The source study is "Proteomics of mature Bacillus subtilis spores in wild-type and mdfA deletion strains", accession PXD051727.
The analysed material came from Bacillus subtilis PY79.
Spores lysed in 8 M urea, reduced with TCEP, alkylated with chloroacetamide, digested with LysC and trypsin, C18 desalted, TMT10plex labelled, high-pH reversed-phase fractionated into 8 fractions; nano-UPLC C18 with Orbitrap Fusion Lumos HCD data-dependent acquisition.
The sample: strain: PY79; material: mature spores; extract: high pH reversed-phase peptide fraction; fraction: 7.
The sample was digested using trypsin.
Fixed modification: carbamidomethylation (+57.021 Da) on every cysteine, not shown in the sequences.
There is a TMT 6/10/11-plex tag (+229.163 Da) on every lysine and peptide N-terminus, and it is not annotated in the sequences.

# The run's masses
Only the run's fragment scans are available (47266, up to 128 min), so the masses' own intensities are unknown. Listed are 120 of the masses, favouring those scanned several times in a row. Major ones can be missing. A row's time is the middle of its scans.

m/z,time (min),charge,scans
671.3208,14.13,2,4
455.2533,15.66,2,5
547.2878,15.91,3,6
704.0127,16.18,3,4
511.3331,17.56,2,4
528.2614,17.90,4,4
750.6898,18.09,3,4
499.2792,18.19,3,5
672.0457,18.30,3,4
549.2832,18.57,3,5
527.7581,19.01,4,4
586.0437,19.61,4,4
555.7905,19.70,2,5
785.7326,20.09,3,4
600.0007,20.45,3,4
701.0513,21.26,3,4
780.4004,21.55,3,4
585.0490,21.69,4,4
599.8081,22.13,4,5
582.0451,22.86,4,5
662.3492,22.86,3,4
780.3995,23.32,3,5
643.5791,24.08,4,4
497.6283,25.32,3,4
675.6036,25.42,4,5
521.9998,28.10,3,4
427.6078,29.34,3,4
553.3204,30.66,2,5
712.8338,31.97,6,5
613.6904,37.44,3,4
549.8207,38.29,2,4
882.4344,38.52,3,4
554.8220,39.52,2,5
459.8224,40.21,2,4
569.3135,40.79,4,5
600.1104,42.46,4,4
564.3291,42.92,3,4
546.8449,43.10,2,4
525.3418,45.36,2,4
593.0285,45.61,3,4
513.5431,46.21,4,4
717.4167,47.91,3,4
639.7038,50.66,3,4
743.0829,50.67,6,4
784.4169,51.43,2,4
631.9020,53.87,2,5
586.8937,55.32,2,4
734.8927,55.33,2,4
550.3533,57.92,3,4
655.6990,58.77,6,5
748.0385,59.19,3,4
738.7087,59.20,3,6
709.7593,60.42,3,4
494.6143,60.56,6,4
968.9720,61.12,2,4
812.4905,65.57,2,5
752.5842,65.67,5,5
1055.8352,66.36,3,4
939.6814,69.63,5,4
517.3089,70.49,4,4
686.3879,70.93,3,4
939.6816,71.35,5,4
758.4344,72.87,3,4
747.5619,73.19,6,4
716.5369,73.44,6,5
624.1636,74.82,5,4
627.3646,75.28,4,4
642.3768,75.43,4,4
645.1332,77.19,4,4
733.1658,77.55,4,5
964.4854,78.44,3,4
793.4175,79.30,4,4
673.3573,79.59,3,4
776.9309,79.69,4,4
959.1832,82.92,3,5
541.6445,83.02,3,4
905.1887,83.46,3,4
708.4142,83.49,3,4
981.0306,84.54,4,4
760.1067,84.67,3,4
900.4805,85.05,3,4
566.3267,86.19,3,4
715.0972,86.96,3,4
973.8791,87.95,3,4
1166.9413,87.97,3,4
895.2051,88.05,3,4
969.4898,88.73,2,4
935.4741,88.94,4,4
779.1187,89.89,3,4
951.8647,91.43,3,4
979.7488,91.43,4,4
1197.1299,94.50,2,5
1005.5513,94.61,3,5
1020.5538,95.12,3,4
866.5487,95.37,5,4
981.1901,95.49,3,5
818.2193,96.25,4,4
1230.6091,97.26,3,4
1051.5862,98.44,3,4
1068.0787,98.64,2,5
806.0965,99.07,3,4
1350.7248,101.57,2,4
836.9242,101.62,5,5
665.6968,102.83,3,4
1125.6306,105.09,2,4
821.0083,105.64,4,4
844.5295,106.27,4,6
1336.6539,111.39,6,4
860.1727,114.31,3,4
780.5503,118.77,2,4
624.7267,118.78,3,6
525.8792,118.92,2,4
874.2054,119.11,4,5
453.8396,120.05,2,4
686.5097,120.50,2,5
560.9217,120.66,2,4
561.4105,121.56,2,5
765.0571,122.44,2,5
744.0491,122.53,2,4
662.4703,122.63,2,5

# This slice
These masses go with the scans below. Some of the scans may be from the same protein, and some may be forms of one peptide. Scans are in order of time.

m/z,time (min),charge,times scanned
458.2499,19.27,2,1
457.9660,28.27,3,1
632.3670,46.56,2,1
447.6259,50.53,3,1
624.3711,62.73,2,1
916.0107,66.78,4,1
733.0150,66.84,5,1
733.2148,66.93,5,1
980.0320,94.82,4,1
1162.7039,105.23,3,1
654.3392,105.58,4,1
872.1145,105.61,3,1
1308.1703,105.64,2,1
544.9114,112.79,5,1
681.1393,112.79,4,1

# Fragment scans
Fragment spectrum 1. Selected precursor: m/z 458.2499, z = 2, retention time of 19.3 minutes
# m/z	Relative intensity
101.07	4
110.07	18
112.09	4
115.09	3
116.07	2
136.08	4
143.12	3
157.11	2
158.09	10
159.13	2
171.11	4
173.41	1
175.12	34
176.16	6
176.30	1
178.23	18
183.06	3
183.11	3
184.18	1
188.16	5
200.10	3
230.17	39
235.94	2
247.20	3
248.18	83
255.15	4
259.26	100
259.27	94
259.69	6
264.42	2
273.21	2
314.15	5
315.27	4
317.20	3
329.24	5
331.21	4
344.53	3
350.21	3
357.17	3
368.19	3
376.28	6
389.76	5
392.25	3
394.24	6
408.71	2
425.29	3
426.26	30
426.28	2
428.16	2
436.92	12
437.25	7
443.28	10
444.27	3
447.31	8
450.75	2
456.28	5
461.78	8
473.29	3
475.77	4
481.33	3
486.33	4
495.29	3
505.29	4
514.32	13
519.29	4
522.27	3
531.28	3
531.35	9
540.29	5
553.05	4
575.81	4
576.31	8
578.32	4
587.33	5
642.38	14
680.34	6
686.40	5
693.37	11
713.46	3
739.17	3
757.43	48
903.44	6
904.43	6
Identified fragments: no ion series assigned
Match: none found

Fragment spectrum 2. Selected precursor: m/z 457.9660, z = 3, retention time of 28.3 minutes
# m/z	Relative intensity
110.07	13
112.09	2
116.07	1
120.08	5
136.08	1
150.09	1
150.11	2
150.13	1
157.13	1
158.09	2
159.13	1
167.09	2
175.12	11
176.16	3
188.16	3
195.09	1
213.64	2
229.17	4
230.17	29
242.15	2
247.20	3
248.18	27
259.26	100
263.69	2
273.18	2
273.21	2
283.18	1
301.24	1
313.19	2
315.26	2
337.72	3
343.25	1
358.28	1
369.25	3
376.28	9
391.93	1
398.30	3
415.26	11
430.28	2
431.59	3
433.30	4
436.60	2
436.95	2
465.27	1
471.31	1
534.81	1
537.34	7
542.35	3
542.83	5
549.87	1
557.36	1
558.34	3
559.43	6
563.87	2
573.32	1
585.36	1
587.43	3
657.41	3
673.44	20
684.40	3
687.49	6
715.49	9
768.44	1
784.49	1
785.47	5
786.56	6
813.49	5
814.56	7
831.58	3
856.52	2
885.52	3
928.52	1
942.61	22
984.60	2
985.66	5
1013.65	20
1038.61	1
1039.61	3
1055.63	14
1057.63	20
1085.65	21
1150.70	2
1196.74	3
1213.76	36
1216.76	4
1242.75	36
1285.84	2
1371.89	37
Identified fragments:
1371.89  p
230.17  intact tag
942.61  b4
1013.65  b5
175.12  y1
715.49  b2
814.56  b3
786.56  a3
559.43  a1
687.49  a2
985.66  a5
785.47  y7
587.43  b1
558.34  y5
657.41  y6
158.09  y1-NH3
430.28  y4
563.87  b6++
112.09  immonium R-NH3
768.44  y7-NH3
Match: KQVQAIAR (confidence 0.99)
Source protein: Ribosomal silencing factor RsfS (rsfS, P54457)

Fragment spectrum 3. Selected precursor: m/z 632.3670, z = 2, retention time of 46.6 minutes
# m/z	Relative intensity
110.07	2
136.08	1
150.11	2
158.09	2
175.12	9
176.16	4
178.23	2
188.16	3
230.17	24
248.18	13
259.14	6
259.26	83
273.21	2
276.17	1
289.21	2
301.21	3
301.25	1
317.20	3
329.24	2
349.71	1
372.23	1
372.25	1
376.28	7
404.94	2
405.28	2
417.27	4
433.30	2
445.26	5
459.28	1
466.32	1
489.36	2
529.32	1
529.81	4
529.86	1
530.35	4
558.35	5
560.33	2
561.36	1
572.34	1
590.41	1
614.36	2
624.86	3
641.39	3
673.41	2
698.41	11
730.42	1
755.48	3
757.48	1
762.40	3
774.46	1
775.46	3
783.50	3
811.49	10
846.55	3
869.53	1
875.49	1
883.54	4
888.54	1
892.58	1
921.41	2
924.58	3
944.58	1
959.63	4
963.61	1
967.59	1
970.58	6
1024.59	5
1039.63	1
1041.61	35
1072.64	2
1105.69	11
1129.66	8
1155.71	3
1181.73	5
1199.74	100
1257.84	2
Identified fragments:
230.17  intact tag
698.41  b5-CH4SO
811.49  b6-CH4SO
175.12  y1
259.14  y2-NH3
445.26  b2
558.35  b3
530.35  a3
417.27  a2
883.54  y8-CH4SO
317.20  b1
762.40  b5
924.58  b7-CH4SO
755.48  y7-CH4SO
289.21  a1
158.09  y1-NH3
276.17  y2
875.49  b6
372.23  y3-NH3
Match: SQLM[+15.9949]GIITR (confidence 0.90)
Source protein: Uncharacterized protein YkuJ (ykuJ, O34588)

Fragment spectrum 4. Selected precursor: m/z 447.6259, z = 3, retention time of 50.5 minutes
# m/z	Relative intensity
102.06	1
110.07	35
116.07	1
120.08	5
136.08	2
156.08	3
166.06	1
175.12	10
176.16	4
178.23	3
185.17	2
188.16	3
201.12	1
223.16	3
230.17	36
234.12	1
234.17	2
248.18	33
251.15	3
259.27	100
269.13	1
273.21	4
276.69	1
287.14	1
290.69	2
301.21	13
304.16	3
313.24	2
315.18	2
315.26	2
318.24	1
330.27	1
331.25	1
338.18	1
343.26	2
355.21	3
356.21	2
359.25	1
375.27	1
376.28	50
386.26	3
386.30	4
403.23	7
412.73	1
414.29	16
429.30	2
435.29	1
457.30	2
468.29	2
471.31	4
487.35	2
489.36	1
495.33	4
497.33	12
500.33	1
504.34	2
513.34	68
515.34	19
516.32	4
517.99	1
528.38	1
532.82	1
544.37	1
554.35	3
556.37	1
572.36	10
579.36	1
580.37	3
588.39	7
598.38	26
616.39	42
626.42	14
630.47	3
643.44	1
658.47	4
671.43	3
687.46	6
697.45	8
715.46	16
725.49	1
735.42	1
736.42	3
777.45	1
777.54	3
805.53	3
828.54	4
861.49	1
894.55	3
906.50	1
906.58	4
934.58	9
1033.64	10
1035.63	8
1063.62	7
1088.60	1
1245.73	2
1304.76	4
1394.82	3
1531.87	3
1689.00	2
Identified fragments:
376.28  y1
230.17  intact tag
110.07  immonium H
515.34  b3
414.29  b2
715.46  b5
626.42  y3
497.33  b3-H2O
697.45  b5-H2O
687.46  a5
386.30  a2
315.26  a1
343.26  b1
487.35  a3
489.36  y2
359.25  y1-NH3
338.18  int. SLH
Match: IATSLHIK (confidence 0.40)

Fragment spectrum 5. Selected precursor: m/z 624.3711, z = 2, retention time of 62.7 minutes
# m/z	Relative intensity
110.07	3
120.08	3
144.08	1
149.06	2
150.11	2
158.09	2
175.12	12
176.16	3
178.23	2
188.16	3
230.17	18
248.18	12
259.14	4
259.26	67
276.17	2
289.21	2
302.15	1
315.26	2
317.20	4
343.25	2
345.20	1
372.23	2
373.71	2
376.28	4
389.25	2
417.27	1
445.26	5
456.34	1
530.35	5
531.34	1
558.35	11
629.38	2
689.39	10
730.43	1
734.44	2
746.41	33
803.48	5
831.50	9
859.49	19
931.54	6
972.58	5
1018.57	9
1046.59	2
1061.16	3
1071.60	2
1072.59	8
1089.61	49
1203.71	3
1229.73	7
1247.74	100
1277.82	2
Relative to scan 3, the neutral mass is about 15.99 Da lighter. The peaks in common include that scan's b1, b2, b3, y1 and y2. Moved by the same mass: that scan's b5 to 746.41, b6 to 859.49.
Identified fragments:
1247.74  p
746.41  b5
859.49  b6
230.17  intact tag
175.12  y1
558.35  b3
689.39  b4
831.50  a6
931.54  y8
445.26  b2
972.58  b7
530.35  a3
803.48  y7
317.20  b1
259.14  y2-NH3
372.23  y3-NH3
158.09  y1-NH3
289.21  a1
276.17  y2
389.25  y3
417.27  a2
302.15  int. LMG
Match: SQLMGIITR (confidence 0.99)
Source protein: Uncharacterized protein YkuJ (ykuJ, O34588)

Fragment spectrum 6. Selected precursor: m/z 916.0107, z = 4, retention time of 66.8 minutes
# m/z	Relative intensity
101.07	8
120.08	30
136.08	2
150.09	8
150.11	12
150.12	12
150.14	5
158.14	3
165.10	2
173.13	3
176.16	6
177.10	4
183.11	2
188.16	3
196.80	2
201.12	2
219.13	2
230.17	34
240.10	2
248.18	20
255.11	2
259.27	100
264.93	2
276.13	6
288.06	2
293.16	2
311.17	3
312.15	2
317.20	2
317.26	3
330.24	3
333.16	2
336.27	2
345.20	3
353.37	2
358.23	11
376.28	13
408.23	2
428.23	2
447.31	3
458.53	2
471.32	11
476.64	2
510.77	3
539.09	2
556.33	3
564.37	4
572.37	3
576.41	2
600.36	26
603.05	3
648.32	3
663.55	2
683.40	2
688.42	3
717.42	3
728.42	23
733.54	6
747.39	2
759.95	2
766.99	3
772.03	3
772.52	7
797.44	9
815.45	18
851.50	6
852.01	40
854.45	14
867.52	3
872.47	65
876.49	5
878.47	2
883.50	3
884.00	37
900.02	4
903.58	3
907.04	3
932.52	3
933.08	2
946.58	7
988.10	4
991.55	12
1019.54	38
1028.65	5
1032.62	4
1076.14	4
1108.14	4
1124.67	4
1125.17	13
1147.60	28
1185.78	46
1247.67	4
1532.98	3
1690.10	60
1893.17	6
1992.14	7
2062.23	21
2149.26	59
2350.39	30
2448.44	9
Identified fragments:
872.47  b6
1690.10  y8
2149.26  y13-CH4SO
1185.78  y6
1019.54  b7
230.17  intact tag
120.08  immonium F
1147.60  b8
600.36  b3
728.42  b4
2062.23  y12-CH4SO
815.45  b5
854.45  b6-H2O
376.28  y1
991.55  a7
471.32  b2
358.23  b1
2448.44  y16-CH4SO
797.44  b5-H2O
101.07  immonium Q
772.52  y7++ M+1
946.58  y10++
733.54  y2
772.03  y7++
330.24  a1
572.37  a3
333.16  int. GFQ
Match: QLEQSGFQVTVSSM[+15.9949]SDFKPNQLKK isolated at M+2 (confidence 0.98)
Source protein: assimilatory sulfite reductase (NADPH) (cysJ, A0AAQ3IJG6)

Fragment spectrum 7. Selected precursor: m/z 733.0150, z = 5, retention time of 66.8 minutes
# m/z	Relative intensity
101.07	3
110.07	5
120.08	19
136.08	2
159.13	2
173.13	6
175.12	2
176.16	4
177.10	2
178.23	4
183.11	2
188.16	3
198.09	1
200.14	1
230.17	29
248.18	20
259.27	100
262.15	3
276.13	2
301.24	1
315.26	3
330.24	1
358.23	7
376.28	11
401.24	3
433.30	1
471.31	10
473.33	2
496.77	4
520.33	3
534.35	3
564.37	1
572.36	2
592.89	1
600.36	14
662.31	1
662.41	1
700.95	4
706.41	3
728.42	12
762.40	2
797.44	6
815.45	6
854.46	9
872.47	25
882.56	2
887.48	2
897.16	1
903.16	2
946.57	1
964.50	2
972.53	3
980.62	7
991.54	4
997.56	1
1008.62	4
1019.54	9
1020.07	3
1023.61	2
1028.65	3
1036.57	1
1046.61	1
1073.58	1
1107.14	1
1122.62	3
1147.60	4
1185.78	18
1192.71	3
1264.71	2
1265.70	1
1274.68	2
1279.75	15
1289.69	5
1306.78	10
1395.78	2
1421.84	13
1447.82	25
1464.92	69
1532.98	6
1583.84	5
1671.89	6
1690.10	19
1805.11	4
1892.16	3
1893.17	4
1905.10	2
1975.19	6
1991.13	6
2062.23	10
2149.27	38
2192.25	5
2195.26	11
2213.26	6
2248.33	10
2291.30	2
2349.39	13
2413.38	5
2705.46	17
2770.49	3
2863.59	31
Identified fragments:
2149.27  y13-CH4SO
230.17  intact tag
872.47  b6
1690.10  y8
120.08  immonium F
1185.78  y6
600.36  b3
2349.39  y15-CH4SO
728.42  b4
376.28  y1
2195.26  y13-H2O
471.31  b2
2248.33  y14-CH4SO
2062.23  y12-CH4SO
854.46  b6-H2O
1019.54  b7
358.23  b1
815.45  b5
1975.19  y11-CH4SO
797.44  b5-H2O
2213.26  y13
2413.38  y15
1893.17  y10 M+1
991.54  a7
1147.60  b8
1892.16  y10
101.07  immonium Q
572.36  a3
1107.14  y13++
330.24  a1
Match: QLEQSGFQVTVSSM[+15.9949]SDFKPNQLKK isolated at M+2 (confidence 0.99)
Source protein: assimilatory sulfite reductase (NADPH) (cysJ, A0AAQ3IJG6)

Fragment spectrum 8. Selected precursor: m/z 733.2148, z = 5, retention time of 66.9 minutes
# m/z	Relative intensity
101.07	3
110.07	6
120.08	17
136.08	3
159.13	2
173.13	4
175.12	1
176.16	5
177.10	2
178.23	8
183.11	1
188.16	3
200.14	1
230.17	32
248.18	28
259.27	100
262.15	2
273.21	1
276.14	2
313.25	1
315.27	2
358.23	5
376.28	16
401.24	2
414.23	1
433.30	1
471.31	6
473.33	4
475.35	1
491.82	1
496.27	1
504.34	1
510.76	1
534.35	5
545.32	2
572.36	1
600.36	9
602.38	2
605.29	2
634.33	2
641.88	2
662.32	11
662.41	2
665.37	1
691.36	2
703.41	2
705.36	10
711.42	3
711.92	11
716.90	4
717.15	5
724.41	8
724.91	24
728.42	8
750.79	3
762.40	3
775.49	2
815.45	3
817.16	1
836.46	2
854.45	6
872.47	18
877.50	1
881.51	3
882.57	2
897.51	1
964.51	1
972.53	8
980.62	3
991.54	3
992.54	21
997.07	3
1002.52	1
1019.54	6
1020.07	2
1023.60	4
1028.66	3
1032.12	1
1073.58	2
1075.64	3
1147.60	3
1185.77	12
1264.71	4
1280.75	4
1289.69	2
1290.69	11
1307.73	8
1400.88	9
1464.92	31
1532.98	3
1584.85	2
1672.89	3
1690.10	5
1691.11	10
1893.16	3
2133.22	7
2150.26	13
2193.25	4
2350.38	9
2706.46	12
Identified fragments:
230.17  intact tag
992.54  a7 M+1
872.47  b6
120.08  immonium F
376.28  y1
1185.77  y6
1691.11  y8 M+1
600.36  b3
728.42  b4
854.45  b6-H2O
471.31  b2
1019.54  b7
358.23  b1
1690.10  y8
815.45  b5
1147.60  b8
991.54  a7
101.07  immonium Q
572.36  a3
1002.52  b7-NH3
Match: QLEQSGFQVTVSSM[+15.9949]SDFKPNQLKK isolated at M+3 (confidence 0.99)
Source protein: assimilatory sulfite reductase (NADPH) (cysJ, A0AAQ3IJG6)

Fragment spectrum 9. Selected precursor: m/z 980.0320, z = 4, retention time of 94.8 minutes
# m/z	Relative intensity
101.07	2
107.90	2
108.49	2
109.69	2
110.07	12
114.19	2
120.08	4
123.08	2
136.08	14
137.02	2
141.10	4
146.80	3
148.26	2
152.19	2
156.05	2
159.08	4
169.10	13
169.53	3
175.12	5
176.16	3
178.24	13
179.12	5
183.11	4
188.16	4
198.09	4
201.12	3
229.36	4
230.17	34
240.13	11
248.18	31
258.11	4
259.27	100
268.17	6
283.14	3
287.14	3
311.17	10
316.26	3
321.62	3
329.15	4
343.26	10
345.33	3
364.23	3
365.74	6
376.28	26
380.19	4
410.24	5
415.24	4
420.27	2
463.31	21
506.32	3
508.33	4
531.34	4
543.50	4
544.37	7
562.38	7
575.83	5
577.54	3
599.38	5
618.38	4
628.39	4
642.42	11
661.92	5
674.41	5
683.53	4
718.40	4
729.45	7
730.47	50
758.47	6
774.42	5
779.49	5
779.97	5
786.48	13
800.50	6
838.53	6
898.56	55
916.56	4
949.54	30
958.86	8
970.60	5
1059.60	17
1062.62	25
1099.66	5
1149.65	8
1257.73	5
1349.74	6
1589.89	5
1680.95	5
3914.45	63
Identified fragments:
730.47  y5
230.17  intact tag
949.54  b6
376.28  y1
1062.62  b7
463.31  y2
136.08  immonium Y
786.48  b5
240.13  int. APA
642.42  b3
311.17  int. APAA
343.26  b1
1149.65  b8
729.45  b4
562.38  y3
544.37  y3-H2O
365.74  y5++
268.17  int. VAP
410.24  int. PAAAV
329.15  int. AQE
287.14  int. SAQ
101.07  immonium Q
Match: IWLSGYLSAQSVSAQETAGAPAAAVSAEAVAPAVSK (confidence 0.90)
Source protein: assimilatory sulfite reductase (NADPH) (cysJ, A0AAQ3IJG6)

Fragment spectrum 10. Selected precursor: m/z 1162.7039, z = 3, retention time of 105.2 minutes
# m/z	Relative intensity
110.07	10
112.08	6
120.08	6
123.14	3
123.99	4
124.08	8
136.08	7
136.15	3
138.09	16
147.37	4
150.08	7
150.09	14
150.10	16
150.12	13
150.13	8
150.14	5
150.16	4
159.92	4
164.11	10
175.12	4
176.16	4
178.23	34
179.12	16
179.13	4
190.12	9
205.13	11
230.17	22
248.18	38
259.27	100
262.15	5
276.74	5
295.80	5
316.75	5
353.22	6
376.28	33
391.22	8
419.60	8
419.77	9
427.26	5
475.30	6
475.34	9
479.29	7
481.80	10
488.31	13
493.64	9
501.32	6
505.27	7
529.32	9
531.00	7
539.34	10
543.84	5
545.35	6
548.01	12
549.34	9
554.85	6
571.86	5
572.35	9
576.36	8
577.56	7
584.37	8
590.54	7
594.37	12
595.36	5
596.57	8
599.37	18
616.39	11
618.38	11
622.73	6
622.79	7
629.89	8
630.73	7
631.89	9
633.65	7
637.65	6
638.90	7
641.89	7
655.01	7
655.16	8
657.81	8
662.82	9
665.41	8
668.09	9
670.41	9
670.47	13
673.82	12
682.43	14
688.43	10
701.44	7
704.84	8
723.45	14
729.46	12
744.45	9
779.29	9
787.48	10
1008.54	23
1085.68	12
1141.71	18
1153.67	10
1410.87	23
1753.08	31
Identified fragments: no ion series assigned
Match: no reliable match

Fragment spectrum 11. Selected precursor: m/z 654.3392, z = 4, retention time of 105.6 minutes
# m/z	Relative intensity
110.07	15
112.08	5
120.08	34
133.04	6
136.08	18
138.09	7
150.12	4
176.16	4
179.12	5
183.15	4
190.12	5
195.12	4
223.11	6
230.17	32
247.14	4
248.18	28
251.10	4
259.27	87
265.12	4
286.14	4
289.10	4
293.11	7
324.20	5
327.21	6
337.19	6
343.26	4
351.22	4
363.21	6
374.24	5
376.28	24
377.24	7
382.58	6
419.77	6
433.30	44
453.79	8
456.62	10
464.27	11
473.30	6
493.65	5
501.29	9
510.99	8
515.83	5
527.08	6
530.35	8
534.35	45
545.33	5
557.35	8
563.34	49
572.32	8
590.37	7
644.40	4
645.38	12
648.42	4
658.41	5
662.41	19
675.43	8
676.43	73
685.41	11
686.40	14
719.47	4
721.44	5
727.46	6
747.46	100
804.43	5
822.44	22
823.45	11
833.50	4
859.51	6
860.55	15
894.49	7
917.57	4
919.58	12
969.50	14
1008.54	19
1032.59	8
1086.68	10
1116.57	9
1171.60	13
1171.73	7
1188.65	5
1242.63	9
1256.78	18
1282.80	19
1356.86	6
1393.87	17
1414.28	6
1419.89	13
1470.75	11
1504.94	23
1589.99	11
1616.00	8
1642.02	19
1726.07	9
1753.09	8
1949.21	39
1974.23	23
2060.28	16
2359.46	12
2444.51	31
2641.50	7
Identified fragments:
747.46  b5
676.43  b4
563.34  b3
534.35  y3
433.30  y2
120.08  immonium F
230.17  intact tag
376.28  y1
822.44  y5
662.41  y4
136.08  immonium Y
860.55  b6
969.50  y6
645.38  y4-NH3
464.27  b2
1116.57  y7
1032.59  b8
377.24  b1
133.04  immonium C(cam)
1188.65  b10-H2O
804.43  y5-H2O
658.41  b4-H2O
545.33  b3-H2O
644.40  y4-H2O
286.14  int. LGD
719.47  a5
917.57  b7
Match: FSVLALGDSSYEFFCQTGK (confidence 0.99)
Source protein: assimilatory sulfite reductase (NADPH) (cysJ, A0AAQ3IJG6)

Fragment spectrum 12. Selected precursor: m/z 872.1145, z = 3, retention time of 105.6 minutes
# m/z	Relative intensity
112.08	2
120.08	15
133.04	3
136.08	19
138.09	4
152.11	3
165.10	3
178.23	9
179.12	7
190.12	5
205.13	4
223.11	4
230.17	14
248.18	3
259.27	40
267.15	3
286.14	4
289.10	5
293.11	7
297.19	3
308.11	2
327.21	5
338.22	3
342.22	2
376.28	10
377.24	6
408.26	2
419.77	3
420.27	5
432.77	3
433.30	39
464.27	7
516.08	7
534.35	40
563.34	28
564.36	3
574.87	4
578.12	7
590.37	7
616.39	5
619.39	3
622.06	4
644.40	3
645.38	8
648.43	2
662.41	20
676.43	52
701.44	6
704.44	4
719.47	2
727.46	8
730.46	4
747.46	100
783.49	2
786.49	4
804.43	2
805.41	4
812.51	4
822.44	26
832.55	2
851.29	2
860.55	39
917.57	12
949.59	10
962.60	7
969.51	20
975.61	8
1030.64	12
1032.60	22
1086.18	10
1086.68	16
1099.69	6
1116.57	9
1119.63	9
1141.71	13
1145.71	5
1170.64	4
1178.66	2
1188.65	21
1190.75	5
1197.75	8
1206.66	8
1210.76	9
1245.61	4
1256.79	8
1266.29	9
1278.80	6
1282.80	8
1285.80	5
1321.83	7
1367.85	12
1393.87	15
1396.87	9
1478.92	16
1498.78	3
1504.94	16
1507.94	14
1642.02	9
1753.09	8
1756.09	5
Same neutral mass as scan 11, in a different charge state and at about the same time. Shared peaks include that scan's b8, y1, y2, y3, y4, y5, y6 and y7.
Identified fragments:
747.46  b5
676.43  b4
534.35  y3
860.55  b6
433.30  y2
563.34  b3
822.44  y5
1032.60  b8
1188.65  b10-H2O
969.51  y6
662.41  y4
136.08  immonium Y
120.08  immonium F
230.17  intact tag
917.57  b7
376.28  y1
1119.63  b9
1116.57  y7
645.38  y4-NH3
1206.66  b10
464.27  b2
293.11  int. YE
377.24  b1
289.10  int. CQ
1245.61  y8
805.41  y5-NH3
286.14  int. LGD
644.40  y4-H2O
1498.78  b12
133.04  immonium C(cam)
308.11  int. FC
832.55  a6
804.43  y5-H2O
1178.66  a10
719.47  a5
Match: FSVLALGDSSYEFFCQTGK (confidence 0.99)
Source protein: assimilatory sulfite reductase (NADPH) (cysJ, A0AAQ3IJG6)

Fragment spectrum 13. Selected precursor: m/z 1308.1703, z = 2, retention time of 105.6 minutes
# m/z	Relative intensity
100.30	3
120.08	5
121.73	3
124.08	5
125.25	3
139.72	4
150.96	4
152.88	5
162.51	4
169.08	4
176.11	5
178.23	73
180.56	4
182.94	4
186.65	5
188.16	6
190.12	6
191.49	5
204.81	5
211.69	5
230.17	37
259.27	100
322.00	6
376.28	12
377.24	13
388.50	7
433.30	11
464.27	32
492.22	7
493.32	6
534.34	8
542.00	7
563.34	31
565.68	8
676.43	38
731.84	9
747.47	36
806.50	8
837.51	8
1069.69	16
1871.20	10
Identified fragments:
676.43  b4
230.17  intact tag
747.47  b5
464.27  b2
563.34  b3
377.24  b1
376.28  y1
433.30  y2
534.34  y3
120.08  immonium F
Match: FSVLALGDSSYEFFCQTGK isolated at M+1 (confidence 0.90)
Source protein: assimilatory sulfite reductase (NADPH) (cysJ, A0AAQ3IJG6)

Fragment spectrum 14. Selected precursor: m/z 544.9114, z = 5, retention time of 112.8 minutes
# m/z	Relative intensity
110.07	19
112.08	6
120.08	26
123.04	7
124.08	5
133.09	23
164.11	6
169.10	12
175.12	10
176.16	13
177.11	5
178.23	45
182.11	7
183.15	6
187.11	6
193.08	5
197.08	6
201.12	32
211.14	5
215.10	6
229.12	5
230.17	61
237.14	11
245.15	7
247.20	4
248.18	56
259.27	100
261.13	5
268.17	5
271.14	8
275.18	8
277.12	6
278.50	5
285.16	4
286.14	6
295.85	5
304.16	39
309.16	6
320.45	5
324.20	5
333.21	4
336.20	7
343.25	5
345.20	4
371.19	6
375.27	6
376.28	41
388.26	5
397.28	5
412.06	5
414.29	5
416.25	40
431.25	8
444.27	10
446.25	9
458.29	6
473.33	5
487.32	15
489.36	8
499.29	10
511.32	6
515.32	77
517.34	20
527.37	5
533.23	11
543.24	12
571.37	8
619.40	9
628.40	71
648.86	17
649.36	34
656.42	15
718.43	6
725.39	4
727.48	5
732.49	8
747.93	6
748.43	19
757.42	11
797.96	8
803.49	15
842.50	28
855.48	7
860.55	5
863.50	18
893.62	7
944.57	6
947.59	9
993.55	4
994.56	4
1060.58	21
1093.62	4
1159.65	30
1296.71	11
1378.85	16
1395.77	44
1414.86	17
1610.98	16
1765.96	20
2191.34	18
Identified fragments:
515.32  b2
628.40  b3
230.17  intact tag
1395.77  y9
416.25  b1
304.16  y2
1159.65  y7
842.50  b5
120.08  immonium F
1060.58  y6
1765.96  y13
110.07  immonium H
648.86  y8++
487.32  a2
757.42  int. FHKD
1296.71  y8
175.12  y1
336.20  int. VVH
747.93  y10++
371.19  int. GDVV
286.14  int. DLG
727.48  b4
388.26  a1
Match: WVLVDLGDVVVHVFHKDER (confidence 0.99)
Source protein: Ribosomal silencing factor RsfS (rsfS, P54457)

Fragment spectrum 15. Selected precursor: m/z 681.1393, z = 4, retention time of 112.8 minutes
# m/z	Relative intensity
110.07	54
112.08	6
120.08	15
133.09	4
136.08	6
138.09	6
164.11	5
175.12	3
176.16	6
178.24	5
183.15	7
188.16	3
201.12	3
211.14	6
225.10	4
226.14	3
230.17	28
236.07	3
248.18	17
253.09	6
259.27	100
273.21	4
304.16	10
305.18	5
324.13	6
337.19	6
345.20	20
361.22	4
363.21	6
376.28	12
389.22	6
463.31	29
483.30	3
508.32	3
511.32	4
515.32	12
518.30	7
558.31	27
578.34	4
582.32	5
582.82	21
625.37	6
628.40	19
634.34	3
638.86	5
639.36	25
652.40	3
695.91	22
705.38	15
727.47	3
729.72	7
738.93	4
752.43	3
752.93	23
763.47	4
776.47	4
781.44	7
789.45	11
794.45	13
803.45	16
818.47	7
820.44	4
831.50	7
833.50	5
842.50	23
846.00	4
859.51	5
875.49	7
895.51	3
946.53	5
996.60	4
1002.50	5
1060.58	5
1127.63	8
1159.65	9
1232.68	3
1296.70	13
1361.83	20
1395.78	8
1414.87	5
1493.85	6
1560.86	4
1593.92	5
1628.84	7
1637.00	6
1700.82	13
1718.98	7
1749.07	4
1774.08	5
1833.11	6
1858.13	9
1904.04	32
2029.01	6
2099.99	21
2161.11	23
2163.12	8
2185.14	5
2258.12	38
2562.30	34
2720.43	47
Identified fragments:
110.07  immonium H
230.17  intact tag
842.50  b5
628.40  b3
120.08  immonium F
1296.70  y8
515.32  b2
304.16  y2
1159.65  y7
1395.78  y9
1127.63  b8
781.44  b12++
1593.92  y11
1060.58  y6
738.93  y10-H2O++
727.47  b4
895.51  b14-H2O++
175.12  y1
Match: WVLVDLGDVVVHVFHKDER isolated at M+1 (confidence 0.98)
Source protein: Ribosomal silencing factor RsfS (rsfS, P54457)

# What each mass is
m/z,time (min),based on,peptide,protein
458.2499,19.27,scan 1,unknown,-
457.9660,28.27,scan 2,KQVQAIAR,rsfS
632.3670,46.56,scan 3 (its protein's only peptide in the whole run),SQLM[+15.9949]GIITR,ykuJ (rests on one peptide)
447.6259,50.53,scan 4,IATSLHIK (only a guess),-
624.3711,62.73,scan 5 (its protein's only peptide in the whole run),SQLMGIITR,ykuJ (rests on one peptide)
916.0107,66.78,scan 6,QLEQSGFQVTVSSM[+15.9949]SDFKPNQLKK isolated at M+2,cysJ
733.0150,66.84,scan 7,QLEQSGFQVTVSSM[+15.9949]SDFKPNQLKK isolated at M+2,cysJ
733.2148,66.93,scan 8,QLEQSGFQVTVSSM[+15.9949]SDFKPNQLKK isolated at M+3,cysJ
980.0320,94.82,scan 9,IWLSGYLSAQSVSAQETAGAPAAAVSAEAVAPAVSK,cysJ
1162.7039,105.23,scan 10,unknown,-
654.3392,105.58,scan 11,FSVLALGDSSYEFFCQTGK,cysJ
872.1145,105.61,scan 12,FSVLALGDSSYEFFCQTGK,cysJ
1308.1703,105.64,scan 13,FSVLALGDSSYEFFCQTGK isolated at M+1,cysJ
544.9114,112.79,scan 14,WVLVDLGDVVVHVFHKDER,rsfS
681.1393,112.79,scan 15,WVLVDLGDVVVHVFHKDER isolated at M+1,rsfS

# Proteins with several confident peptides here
- Scans 2, 14 and 15: 2 peptides of Ribosomal silencing factor RsfS (rsfS, P54457). These scans cover residues 46-53 and 77-95 of its 118 residues.
- Scans 6, 7, 8, 9, 11, 12 and 13: 3 peptides of assimilatory sulfite reductase (NADPH) (cysJ, A0AAQ3IJG6). These scans cover residues 31-66, 89-112 and 152-170 of its 605 residues.